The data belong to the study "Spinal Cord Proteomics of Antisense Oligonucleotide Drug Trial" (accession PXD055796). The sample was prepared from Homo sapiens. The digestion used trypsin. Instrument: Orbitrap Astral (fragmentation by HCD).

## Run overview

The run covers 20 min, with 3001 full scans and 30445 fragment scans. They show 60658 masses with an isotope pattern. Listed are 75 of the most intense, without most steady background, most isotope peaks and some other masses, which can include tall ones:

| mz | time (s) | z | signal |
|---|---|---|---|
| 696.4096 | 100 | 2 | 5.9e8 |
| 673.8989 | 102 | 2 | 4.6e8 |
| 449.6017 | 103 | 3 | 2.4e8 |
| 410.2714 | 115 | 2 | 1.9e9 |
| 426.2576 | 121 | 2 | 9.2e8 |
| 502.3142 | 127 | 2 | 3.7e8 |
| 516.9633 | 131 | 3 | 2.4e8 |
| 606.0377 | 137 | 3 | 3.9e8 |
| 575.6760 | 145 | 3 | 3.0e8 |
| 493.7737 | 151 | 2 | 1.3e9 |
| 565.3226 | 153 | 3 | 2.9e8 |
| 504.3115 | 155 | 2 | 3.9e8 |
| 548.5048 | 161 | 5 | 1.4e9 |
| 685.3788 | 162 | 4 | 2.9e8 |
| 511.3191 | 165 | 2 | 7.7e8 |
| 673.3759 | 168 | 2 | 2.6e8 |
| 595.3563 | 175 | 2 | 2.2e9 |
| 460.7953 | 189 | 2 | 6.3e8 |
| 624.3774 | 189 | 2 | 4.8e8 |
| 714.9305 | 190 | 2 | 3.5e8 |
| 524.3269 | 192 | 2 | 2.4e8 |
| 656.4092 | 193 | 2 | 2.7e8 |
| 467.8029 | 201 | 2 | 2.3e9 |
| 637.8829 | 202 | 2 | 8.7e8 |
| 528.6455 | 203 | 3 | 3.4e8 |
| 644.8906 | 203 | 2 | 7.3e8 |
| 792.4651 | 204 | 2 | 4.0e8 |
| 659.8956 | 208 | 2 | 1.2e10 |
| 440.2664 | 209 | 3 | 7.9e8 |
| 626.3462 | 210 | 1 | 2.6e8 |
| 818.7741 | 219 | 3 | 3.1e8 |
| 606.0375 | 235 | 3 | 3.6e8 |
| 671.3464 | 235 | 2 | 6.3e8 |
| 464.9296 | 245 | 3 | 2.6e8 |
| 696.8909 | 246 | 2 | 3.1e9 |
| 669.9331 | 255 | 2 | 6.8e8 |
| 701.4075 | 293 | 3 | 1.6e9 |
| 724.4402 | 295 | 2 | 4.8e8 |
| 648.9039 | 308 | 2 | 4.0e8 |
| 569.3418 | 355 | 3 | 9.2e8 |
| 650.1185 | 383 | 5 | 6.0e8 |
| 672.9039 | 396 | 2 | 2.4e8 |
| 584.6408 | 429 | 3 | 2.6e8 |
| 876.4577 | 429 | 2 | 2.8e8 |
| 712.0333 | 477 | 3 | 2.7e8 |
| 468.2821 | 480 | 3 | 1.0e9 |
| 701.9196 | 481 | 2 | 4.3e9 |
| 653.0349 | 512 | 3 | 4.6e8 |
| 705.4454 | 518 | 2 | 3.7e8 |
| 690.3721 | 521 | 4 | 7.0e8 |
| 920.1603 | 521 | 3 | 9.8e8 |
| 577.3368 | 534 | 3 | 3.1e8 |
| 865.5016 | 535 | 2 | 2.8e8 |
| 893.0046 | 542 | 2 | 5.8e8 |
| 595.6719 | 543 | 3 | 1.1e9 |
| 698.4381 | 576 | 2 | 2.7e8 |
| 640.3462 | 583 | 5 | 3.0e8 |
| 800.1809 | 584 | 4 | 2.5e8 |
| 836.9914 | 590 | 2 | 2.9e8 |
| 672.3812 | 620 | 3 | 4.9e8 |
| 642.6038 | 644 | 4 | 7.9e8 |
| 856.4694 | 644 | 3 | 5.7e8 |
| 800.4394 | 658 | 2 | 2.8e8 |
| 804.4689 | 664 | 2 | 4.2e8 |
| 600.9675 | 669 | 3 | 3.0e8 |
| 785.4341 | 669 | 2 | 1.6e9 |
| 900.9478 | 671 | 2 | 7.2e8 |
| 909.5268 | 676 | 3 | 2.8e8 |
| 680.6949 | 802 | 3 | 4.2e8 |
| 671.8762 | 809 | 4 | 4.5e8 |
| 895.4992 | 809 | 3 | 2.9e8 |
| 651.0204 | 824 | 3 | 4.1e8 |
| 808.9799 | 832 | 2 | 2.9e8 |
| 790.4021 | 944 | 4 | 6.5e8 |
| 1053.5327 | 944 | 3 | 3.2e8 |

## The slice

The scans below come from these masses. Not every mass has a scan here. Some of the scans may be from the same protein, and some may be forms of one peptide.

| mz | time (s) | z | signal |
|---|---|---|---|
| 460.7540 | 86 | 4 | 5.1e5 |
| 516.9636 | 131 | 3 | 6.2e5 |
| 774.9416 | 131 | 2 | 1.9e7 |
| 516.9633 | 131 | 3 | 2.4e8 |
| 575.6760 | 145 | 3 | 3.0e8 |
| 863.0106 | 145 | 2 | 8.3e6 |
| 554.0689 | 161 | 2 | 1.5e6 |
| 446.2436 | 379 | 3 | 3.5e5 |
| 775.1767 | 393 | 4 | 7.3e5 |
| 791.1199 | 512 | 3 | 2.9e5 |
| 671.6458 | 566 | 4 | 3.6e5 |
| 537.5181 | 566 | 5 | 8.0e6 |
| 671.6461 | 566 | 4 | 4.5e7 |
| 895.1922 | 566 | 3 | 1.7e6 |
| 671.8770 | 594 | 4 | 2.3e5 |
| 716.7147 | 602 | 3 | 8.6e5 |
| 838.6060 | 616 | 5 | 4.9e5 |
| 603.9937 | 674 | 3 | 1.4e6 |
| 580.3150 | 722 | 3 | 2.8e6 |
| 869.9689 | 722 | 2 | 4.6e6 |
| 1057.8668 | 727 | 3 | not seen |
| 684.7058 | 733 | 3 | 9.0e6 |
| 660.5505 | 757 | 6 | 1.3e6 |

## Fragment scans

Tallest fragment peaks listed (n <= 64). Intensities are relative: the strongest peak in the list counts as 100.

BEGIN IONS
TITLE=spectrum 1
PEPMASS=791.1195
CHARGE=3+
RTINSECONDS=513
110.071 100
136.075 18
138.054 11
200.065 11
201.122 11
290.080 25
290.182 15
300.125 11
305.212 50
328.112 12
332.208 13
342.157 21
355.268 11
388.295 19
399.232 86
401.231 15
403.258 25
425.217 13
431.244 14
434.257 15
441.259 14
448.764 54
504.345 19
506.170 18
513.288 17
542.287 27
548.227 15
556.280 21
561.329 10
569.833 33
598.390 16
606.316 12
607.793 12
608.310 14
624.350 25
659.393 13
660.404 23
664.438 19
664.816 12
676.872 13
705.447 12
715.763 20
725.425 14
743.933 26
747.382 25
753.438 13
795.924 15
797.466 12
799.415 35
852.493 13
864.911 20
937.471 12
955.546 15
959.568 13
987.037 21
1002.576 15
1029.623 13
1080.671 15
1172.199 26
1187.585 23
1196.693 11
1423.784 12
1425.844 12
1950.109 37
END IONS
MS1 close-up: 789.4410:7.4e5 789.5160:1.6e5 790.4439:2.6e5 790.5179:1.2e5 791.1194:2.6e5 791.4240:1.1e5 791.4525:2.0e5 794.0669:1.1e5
Ions assigned:
- 561.329: b2
- 660.404: b3
- 797.466: b4
- 399.232: b4²⁺
- 448.764: b5²⁺
- 513.288: b6²⁺
- 569.833: b7²⁺
- 676.872: b9²⁺
- 1423.784: b10
- 1002.576: y7-NH3
- 110.071: immonium H
- 305.212: tag ion
Best candidate: (+304.21)-QQVHVELDVAK(+304.21)PDLTA, 98%
Source protein: Glial fibrillary acidic protein (GFAP, P14136)

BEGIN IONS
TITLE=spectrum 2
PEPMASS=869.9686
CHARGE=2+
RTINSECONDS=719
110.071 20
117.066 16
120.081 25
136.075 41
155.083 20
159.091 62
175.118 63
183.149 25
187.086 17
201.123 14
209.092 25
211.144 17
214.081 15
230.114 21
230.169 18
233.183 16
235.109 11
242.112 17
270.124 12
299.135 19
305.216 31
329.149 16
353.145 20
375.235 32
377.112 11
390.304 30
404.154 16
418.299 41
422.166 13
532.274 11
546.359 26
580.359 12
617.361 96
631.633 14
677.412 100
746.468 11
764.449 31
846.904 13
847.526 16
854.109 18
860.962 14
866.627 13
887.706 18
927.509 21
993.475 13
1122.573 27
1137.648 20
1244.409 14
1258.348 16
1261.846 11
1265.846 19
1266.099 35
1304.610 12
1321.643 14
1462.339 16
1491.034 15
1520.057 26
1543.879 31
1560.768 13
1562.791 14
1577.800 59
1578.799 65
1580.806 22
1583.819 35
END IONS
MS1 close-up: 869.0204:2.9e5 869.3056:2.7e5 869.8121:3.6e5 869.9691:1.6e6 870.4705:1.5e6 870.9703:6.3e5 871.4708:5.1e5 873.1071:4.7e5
Ions assigned:
- 175.118: y1
- 375.235: y3
- 617.361: y5
- 993.475: y8
- 1321.643: y11
- 418.299: b1
- 546.359: b2
- 746.468: b4
- 847.526: b5
- 1122.573: b7
- 1304.610: y11-NH3
- 390.304: a1
- 860.962: precursor-H2O²⁺
- 377.112: internal-TC(+57.02)D
- 305.216: tag ion
Best candidate: (+304.21)-LQSLTC(+57.02)DLESLR, 99%
Source protein: Glial fibrillary acidic protein (GFAP, P14136)

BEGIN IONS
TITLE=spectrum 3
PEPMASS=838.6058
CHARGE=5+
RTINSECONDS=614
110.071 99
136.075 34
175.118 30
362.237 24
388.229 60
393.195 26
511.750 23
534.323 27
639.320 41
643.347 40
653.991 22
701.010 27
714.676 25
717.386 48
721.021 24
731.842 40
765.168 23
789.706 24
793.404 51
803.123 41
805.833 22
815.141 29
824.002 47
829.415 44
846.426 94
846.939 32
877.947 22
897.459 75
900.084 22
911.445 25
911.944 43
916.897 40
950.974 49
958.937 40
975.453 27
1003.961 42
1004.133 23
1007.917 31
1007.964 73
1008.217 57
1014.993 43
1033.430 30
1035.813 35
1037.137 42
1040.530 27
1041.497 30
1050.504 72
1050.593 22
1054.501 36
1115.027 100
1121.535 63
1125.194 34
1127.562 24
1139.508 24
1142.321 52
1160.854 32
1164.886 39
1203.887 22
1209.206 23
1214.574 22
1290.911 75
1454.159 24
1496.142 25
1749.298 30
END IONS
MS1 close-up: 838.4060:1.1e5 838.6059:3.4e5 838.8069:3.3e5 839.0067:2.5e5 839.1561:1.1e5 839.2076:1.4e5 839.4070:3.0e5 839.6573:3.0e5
Ions assigned:
- 175.118: y1
- 388.229: y4
- 717.386: y7
- 1050.504: y10
- 1121.535: y27³⁺
- 534.323: b2
- 897.459: b5
- 110.071: immonium H
- 136.075: immonium Y
Best candidate: (+304.21)-TQYEAMASSNMHEAEEWYRSK(+304.21)FADLTDAAAR with an M+1 precursor, 60%
Source protein: Glial fibrillary acidic protein (GFAP, P14136), if the peptide is right

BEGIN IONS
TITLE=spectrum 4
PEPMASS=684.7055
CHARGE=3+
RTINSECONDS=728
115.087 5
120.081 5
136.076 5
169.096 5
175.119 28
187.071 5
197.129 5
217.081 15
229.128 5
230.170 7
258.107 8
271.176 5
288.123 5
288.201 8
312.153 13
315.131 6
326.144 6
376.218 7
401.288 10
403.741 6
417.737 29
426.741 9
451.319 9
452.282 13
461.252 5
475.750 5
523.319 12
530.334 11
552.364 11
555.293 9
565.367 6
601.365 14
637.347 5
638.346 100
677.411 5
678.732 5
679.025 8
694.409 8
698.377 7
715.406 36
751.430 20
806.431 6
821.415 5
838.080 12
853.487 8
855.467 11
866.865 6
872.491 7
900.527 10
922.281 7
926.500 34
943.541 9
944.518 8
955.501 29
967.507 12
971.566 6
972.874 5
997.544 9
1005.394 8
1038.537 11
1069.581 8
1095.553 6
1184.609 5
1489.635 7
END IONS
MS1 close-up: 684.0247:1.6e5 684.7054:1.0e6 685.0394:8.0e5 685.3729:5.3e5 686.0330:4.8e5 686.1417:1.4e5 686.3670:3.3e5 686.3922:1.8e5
Ions assigned:
- 175.119: y1
- 288.201: y2
- 401.288: y3
- 530.334: y4
- 601.365: y5
- 715.406: y6
- 872.491: y7
- 943.541: y8
- 452.282: b1
- 523.319: b2
- 638.346: b3
- 751.430: b4
- 967.507: b6
- 1038.537: b7
- 271.176: y2-NH3
- 698.377: y6-NH3
- 855.467: y7-NH3
- 926.500: y8-NH3
- 997.544: y9-NH3
- 679.025: precursor-NH3³⁺
- 187.071: internal-AD
- 217.081: internal-TD
- 229.128: internal-AR(+0.98)
- 258.107: internal-DAA
- 315.131: internal-NAE
- 120.081: immonium F
Best candidate: (+304.21)-FADLTDAAAR(+0.98)NAELLR, 90%
Source protein: Glial fibrillary acidic protein (GFAP, P14136)

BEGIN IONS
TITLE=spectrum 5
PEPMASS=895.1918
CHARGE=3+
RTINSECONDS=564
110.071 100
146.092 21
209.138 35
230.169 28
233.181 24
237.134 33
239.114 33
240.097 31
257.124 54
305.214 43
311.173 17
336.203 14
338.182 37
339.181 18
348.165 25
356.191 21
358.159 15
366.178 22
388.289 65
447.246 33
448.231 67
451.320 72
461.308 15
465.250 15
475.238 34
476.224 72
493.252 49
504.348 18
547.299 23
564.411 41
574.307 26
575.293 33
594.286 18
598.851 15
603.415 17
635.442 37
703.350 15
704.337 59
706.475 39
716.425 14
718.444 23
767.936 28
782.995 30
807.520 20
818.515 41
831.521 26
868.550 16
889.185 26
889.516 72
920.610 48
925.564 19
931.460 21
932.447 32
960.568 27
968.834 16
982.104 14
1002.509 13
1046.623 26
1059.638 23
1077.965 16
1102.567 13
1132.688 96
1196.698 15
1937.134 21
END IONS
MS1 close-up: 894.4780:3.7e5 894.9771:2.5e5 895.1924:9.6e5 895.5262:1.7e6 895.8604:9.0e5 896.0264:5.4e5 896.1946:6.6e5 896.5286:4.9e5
Ions assigned:
- 451.320: y1
- 564.411: y2
- 635.442: y3
- 706.475: y4
- 807.520: y5
- 920.610: y6
- 1132.688: y8
- 782.995: y9²⁺
- 818.515: y10²⁺
- 925.564: y12²⁺
- 982.104: y13²⁺
- 1046.623: y14²⁺
- 257.124: b2
- 356.191: b3
- 493.252: b4
- 475.238: b8²⁺
- 239.114: b2-H2O
- 240.097: b2-NH3
- 338.182: b3-H2O
- 476.224: b4-NH3
- 574.307: b5-H2O
- 575.293: b5-NH3
- 703.350: b6-H2O
- 704.337: b6-NH3
- 931.460: b8-H2O
- 932.447: b8-NH3
- 1102.567: b10-NH3
- 767.936: b11-NH3²⁺
- 889.185: precursor-H2O³⁺
- 889.516: precursor-NH3³⁺
- 209.138: internal-VH-CO
- 237.134: internal-VH
- 336.203: internal-VHV
- 348.165: internal-HVE-H2O
- 358.159: internal-ELD
- 366.178: internal-HVE
- 504.348: internal-AK(+304.21)
- 603.415: internal-VAK(+304.21)
- 716.425: internal-AK(+304.21)PD
- 718.444: internal-DVAK(+304.21)
- 110.071: immonium H
- 305.214: tag ion
Best candidate: QQVHVELDVAK(+304.21)PDLTAALK(+304.21), 99%
Source protein: Glial fibrillary acidic protein (GFAP, P14136)

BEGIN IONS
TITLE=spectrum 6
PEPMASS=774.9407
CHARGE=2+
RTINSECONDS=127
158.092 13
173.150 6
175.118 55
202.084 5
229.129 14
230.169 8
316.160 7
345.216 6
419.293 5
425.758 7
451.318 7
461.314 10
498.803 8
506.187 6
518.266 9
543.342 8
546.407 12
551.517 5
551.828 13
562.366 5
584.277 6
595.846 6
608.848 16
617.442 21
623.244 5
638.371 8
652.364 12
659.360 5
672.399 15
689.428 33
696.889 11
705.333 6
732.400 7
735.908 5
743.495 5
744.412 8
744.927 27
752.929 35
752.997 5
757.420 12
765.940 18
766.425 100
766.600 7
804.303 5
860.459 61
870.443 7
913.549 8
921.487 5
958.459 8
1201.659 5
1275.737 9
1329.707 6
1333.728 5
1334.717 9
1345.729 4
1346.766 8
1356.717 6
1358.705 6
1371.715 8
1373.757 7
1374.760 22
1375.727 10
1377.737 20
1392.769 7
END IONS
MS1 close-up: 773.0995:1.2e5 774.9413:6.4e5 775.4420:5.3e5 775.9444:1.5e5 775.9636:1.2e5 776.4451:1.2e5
Ions assigned:
- 175.118: y1
- 518.266: y5
- 732.400: y7
- 860.459: y8
- 461.314: b1
- 689.428: b3
- 551.828: b7²⁺
- 608.848: b8²⁺
- 652.364: b9²⁺
- 1374.760: b10
- 158.092: y1-NH3
- 229.129: y2-NH3
- 316.160: y3-NH3
- 958.459: y9-NH3
- 672.399: b3-NH3
- 546.407: a2
- 1346.766: a10
- 765.940: precursor-H2O²⁺
- 766.425: precursor-NH3²⁺
Best candidate: (+304.21)-RLDQLTANSAR, 99%
Source protein: Glial fibrillary acidic protein (GFAP, P14136)

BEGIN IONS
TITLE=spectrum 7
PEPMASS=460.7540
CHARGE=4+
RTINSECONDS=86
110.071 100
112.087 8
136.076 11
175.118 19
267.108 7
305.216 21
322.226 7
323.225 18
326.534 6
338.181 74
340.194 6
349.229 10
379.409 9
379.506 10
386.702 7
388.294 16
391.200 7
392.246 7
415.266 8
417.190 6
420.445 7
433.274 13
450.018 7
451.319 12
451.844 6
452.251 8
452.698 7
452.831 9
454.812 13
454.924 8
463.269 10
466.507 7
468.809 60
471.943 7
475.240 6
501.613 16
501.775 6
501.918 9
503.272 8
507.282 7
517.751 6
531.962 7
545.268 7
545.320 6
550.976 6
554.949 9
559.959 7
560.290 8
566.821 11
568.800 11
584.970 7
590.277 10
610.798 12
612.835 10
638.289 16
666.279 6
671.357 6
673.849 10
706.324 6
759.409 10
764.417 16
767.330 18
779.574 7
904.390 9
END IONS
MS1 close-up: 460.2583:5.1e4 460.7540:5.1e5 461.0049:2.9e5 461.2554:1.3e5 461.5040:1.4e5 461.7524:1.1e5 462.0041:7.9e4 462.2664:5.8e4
Ions assigned:
- 175.118: y1
- 338.181: y2
- 638.289: y5
- 767.330: y6
- 904.390: y7
- 452.698: y7²⁺
- 433.274: b1
- 468.809: b3²⁺
- 463.269: b7³⁺
- 501.613: b8³⁺
- 267.108: internal-HE
- 110.071: immonium H
- 112.087: immonium R-NH3
- 136.076: immonium Y
- 305.216: tag ion
Best candidate: (+304.21)-QAK(+304.21)HEANDYR, 99%
Source protein: Glial fibrillary acidic protein (GFAP, P14136)

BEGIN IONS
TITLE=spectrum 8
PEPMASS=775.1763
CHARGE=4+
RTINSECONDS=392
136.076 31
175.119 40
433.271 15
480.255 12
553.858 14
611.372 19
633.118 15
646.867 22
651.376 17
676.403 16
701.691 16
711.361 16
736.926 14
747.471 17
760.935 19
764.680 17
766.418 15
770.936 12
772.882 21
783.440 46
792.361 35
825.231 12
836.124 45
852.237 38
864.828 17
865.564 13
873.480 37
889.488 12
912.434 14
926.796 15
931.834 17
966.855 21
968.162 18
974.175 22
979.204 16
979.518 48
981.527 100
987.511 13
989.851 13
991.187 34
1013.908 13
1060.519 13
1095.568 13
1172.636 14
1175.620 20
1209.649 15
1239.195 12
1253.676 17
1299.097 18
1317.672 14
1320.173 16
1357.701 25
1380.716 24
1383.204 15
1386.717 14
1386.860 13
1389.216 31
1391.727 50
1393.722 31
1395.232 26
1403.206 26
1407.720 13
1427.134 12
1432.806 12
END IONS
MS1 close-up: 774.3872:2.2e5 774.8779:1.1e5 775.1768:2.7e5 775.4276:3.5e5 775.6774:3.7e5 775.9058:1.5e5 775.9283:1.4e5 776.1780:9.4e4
Ions assigned:
- 175.119: y1
- 480.255: y4
- 1060.519: y18²⁺
- 433.271: b1
- 865.564: b2
- 553.858: b4²⁺
- 611.372: b5²⁺
- 783.440: b8²⁺
- 873.480: b17³⁺
- 136.076: immonium Y
Best candidate: (+304.21)-QK(+304.21)LQDETNLRLEAENNLAAYR, 90%
Source protein: Glial fibrillary acidic protein (GFAP, P14136)

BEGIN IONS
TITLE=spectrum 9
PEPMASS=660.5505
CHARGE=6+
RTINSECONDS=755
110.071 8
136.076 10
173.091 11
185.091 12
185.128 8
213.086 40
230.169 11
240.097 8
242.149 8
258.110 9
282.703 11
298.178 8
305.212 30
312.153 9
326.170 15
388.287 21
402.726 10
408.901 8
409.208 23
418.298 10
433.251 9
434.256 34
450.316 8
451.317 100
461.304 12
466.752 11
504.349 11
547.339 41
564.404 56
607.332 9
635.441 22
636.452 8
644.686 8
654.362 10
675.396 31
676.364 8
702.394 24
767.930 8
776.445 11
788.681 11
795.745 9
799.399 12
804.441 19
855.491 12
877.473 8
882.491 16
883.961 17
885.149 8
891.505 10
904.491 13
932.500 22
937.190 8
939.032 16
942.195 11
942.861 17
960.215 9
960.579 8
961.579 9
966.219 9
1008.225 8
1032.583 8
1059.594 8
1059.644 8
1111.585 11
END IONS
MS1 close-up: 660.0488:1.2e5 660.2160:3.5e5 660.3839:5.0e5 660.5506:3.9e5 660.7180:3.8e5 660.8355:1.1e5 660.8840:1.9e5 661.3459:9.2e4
Ions assigned:
- 451.317: y1
- 564.404: y2
- 282.703: y2²⁺
- 635.441: y3
- 434.256: b1
- 547.339: b2
- 675.396: b3
- 804.441: b4
- 932.500: b5
- 1111.585: b16²⁺
- 942.195: b19³⁺
- 776.445: a4
- 326.170: internal-PDL
- 110.071: immonium H
- 305.212: tag ion
Best candidate: (+304.21)-ELQEQLARQ(+0.98)QVHVELDVAK(+304.21)PDLTAALK(+304.21) with an M+2 precursor, 45%; alternatively (+304.21)-ELQEQLARQQ(+0.98)VHVELDVAK(+304.21)PDLTAALK(+304.21) with an M+2 precursor, 40%
Source protein: Glial fibrillary acidic protein (GFAP, P14136)

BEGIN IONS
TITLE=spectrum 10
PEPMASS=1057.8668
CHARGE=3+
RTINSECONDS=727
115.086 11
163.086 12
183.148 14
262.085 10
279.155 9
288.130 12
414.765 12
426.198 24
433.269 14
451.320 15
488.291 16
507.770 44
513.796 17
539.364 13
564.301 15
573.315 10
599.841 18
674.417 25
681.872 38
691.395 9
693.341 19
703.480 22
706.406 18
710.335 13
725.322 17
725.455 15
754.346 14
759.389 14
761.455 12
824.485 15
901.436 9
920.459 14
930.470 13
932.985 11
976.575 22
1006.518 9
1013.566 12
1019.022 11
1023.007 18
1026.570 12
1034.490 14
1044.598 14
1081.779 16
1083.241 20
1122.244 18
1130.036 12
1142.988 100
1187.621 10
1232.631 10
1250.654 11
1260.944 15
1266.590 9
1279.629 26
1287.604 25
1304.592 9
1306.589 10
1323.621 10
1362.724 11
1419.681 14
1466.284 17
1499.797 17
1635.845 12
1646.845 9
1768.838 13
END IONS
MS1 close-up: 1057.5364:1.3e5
Ions assigned:
- 920.459: y7
- 433.269: b1
- 674.417: b3
- 761.455: b4
- 1250.654: b8
- 1304.592: y11-NH3
- 1232.631: b8-H2O
Best candidate: (+304.21)-QLQSLTC(+57.02)DLESLRGTNESLERQ(+0.98)MR with an M+2 precursor, 45%; alternatively (+304.21)-QLQSLTC(+57.02)DLESLRGTN(+0.98)ESLERQMR with an M+2 precursor, 15%
Source protein: Glial fibrillary acidic protein (GFAP, P14136), if the peptide is right

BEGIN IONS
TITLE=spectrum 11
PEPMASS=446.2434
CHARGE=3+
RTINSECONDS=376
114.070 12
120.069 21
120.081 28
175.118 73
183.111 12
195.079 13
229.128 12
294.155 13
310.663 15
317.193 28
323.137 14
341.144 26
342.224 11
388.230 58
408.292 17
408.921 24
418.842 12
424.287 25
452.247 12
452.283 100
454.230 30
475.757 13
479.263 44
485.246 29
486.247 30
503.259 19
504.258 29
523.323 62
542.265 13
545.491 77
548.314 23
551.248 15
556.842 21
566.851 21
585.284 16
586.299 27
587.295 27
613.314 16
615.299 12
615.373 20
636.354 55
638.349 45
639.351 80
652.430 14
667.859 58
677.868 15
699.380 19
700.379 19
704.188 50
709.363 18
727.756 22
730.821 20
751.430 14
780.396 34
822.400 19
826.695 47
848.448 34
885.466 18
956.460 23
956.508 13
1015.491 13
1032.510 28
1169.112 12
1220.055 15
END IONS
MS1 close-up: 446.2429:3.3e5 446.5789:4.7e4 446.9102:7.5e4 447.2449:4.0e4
Compared with scan 4, this peptide measures about 715.39 Da lighter. The peaks in common include scan 4's b1, b2, b3, b4 and y1.
Ions assigned:
- 175.118: y1
- 317.193: y3
- 388.230: y4
- 503.259: y5
- 586.299: y6
- 699.380: y7
- 452.283: b1
- 523.323: b2
- 638.349: b3
- 751.430: b4
- 229.128: y2-NH3
- 485.246: y5-H2O
- 424.287: a1
- 341.144: internal-T(-18.01)DAA
- 120.081: immonium F
Best candidate: (+304.21)-FADLT(-18.01)DAAAR, 60%; alternatively (+304.21)-FADLTD(-18.01)AAAR, 30%
Same sequence; the site is what is uncertain.
Source protein: Glial fibrillary acidic protein (GFAP, P14136)

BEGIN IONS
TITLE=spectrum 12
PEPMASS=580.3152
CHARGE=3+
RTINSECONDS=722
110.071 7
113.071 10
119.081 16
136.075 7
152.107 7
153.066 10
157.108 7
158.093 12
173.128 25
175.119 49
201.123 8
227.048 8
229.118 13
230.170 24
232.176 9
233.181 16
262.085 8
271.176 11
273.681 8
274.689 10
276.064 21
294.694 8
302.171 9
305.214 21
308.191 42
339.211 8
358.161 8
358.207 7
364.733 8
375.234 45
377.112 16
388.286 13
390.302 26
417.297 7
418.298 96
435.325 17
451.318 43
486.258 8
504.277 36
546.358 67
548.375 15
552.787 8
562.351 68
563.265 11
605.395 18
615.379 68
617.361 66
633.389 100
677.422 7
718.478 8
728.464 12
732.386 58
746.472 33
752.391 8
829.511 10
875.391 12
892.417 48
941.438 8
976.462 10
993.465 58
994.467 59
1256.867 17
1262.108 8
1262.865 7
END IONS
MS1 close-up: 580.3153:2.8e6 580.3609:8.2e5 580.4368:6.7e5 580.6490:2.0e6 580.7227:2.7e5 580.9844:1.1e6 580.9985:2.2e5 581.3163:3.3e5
The same neutral mass as scan 2, in a different charge state and at about the same time. Shared peaks include that scan's b1, b2, b4, y1, y3, y5 and y8.
Ions assigned:
- 175.119: y1
- 375.234: y3
- 504.277: y4
- 617.361: y5
- 732.386: y6
- 892.417: y7
- 993.465: y8
- 418.298: b1
- 546.358: b2
- 633.389: b3
- 746.472: b4
- 157.108: y1-H2O
- 158.093: y1-NH3
- 271.176: y2-NH3
- 358.207: y3-NH3
- 875.391: y7-NH3
- 615.379: b3-H2O
- 728.464: b4-H2O
- 829.511: b5-H2O
- 390.302: a1
- 605.395: a3
- 718.478: a4
- 173.128: internal-SL-CO
- 201.123: internal-SL
- 229.118: internal-DL
- 262.085: internal-TC(+57.02)
- 276.064: internal-C(+57.02)D
- 302.171: internal-SLT
- 358.161: internal-DLE
- 377.112: internal-TC(+57.02)D
- 305.214: tag ion
- 994.467: y8 isotope
Best candidate: (+304.21)-LQSLTC(+57.02)DLESLR, 99%
Source protein: Glial fibrillary acidic protein (GFAP, P14136)

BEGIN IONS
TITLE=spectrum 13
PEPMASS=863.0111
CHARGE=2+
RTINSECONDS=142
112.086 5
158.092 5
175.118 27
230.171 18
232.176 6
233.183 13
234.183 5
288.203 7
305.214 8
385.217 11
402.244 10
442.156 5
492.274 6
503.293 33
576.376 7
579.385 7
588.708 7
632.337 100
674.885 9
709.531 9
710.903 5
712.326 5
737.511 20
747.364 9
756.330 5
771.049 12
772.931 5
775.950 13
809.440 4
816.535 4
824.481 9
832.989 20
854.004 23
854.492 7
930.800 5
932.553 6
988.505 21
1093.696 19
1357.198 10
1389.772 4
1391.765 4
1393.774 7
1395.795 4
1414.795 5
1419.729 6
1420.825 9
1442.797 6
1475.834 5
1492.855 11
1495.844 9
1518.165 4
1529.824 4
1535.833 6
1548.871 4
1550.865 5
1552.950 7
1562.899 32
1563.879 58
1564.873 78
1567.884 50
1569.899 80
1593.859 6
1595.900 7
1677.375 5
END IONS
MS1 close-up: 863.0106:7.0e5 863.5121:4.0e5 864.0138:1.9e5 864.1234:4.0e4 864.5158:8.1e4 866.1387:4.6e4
Ions assigned:
- 175.118: y1
- 288.203: y2
- 402.244: y3
- 503.293: y4
- 632.337: y5
- 747.364: y6
- 988.505: y8
- 737.511: b1
- 1093.696: b4
- 775.950: b8²⁺
- 158.092: y1-NH3
- 385.217: y3-NH3
- 710.903: b7-NH3²⁺
- 709.531: a1
- 854.004: precursor-H2O²⁺
- 854.492: precursor-NH3²⁺
- 112.086: immonium R-NH3
- 305.214: tag ion
Best candidate: (+304.21)-K(+304.21)LQDETNLR, 99%
Source protein: Glial fibrillary acidic protein (GFAP, P14136)

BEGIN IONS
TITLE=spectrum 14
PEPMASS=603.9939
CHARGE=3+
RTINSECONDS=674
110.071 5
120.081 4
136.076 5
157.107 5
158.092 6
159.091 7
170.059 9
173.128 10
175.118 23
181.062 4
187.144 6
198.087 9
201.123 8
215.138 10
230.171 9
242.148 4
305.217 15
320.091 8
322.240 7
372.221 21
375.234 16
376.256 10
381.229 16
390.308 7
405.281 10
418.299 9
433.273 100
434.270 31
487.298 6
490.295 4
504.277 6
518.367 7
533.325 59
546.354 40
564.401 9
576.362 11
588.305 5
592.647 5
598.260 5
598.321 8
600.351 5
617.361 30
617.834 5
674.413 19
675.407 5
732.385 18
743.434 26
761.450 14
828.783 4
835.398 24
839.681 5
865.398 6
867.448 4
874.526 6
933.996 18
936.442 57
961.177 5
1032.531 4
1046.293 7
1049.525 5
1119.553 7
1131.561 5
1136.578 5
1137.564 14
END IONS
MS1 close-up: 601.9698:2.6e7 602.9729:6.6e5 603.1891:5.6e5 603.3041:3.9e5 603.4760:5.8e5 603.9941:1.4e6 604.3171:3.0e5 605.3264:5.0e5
Relative to scan 12, this peptide measures about 71.04 Da heavier. The peaks in common include scan 12's y1, y3, y4, y5 and y6.
Ions assigned:
- 175.118: y1
- 375.234: y3
- 504.277: y4
- 617.361: y5
- 732.385: y6
- 835.398: y7
- 936.442: y8
- 1049.525: y9
- 433.273: b1
- 546.354: b2
- 674.413: b3
- 761.450: b4
- 874.526: b5
- 157.107: y1-H2O
- 158.092: y1-NH3
- 743.434: b4-H2O
- 405.281: a1
- 518.367: a2
- 598.321: precursor-NH3³⁺
- 173.128: internal-SL-CO
- 187.144: internal-LT-CO
- 201.123: internal-SL
- 215.138: internal-LT
- 242.148: internal-LQ
- 320.091: internal-TCD
Best candidate: (+304.21)-QLQSLTCDLESLR, 99%
Source protein: Glial fibrillary acidic protein (GFAP, P14136)

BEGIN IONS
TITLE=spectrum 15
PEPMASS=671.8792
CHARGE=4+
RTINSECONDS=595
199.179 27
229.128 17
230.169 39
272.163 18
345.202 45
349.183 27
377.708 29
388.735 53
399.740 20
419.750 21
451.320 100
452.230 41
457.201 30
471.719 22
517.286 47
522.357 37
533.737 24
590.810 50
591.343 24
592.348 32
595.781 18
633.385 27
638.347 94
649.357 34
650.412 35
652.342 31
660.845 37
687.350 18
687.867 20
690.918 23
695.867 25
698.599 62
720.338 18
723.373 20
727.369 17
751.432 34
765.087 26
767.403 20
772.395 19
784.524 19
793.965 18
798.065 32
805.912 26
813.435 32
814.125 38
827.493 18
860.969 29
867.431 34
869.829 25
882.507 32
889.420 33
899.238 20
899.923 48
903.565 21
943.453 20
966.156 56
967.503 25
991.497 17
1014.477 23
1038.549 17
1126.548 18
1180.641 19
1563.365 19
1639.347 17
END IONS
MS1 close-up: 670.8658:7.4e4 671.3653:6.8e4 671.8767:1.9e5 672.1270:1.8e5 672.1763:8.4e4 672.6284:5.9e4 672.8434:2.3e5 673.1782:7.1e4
Ions assigned:
- 451.320: y1
- 522.357: y2
- 650.412: y3
- 638.347: b3
- 751.432: b4
- 967.503: b6
- 1038.549: b7
- 633.385: y3-NH3
Best candidate: (+304.21)-FADLTDAAARN(+0.98)AELLRQAK(+304.21) with an M+1 precursor, 50%; alternatively (+304.21)-FADLTDAAARNAELLRQ(+0.98)AK(+304.21) with an M+1 precursor, 25%
Source protein: Glial fibrillary acidic protein (GFAP, P14136), if the peptide is right

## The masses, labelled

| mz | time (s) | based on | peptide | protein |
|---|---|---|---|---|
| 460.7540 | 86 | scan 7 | (+304.21)-QAK(+304.21)HEANDYR | GFAP |
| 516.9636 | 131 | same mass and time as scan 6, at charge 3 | (+304.21)-RLDQLTANSAR | GFAP |
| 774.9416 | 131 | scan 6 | (+304.21)-RLDQLTANSAR | GFAP |
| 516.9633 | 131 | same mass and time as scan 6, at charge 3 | (+304.21)-RLDQLTANSAR | GFAP |
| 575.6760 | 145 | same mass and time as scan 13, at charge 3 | (+304.21)-K(+304.21)LQDETNLR | GFAP |
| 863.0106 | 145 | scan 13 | (+304.21)-K(+304.21)LQDETNLR | GFAP |
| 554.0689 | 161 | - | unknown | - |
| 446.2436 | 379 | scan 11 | (+304.21)-FADLT(-18.01)DAAAR (site uncertain) | GFAP |
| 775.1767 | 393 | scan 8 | (+304.21)-QK(+304.21)LQDETNLRLEAENNLAAYR | GFAP |
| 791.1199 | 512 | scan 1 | (+304.21)-QQVHVELDVAK(+304.21)PDLTA | GFAP |
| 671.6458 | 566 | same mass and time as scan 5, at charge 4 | QQVHVELDVAK(+304.21)PDLTAALK(+304.21) | GFAP |
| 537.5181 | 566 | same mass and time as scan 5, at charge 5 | QQVHVELDVAK(+304.21)PDLTAALK(+304.21) | GFAP |
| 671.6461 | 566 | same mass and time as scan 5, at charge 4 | QQVHVELDVAK(+304.21)PDLTAALK(+304.21) | GFAP |
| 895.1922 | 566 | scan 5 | QQVHVELDVAK(+304.21)PDLTAALK(+304.21) | GFAP |
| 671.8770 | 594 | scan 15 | (+304.21)-FADLTDAAARN(+0.98)AELLRQAK(+304.21) with an M+1 precursor (only a guess) | GFAP, if the peptide is right |
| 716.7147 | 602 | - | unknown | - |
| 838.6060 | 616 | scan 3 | (+304.21)-TQYEAMASSNMHEAEEWYRSK(+304.21)FADLTDAAAR with an M+1 precursor (uncertain) | GFAP, if the peptide is right |
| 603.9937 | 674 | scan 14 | (+304.21)-QLQSLTCDLESLR | GFAP |
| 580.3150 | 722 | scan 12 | (+304.21)-LQSLTC(+57.02)DLESLR | GFAP |
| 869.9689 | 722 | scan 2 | (+304.21)-LQSLTC(+57.02)DLESLR | GFAP |
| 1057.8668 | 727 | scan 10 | (+304.21)-QLQSLTC(+57.02)DLESLRGTNESLERQ(+0.98)MR with an M+2 precursor (only a guess) | GFAP, if the peptide is right |
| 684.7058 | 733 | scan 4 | (+304.21)-FADLTDAAAR(+0.98)NAELLR | GFAP |
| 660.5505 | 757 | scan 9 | (+304.21)-ELQEQLARQ(+0.98)QVHVELDVAK(+304.21)PDLTAALK(+304.21) with an M+2 precursor (uncertain) | GFAP |

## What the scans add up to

- Scans 1, 2, 4, 5, 6, 7, 8, 9, 11, 12, 13 and 14: 11 peptides of Glial fibrillary acidic protein (GFAP, P14136). These scans cover residues 126-136, 153-173, 210-236, 261-286 and 288-300 of its 432 residues. Scans 3, 10 and 15 may belong here too.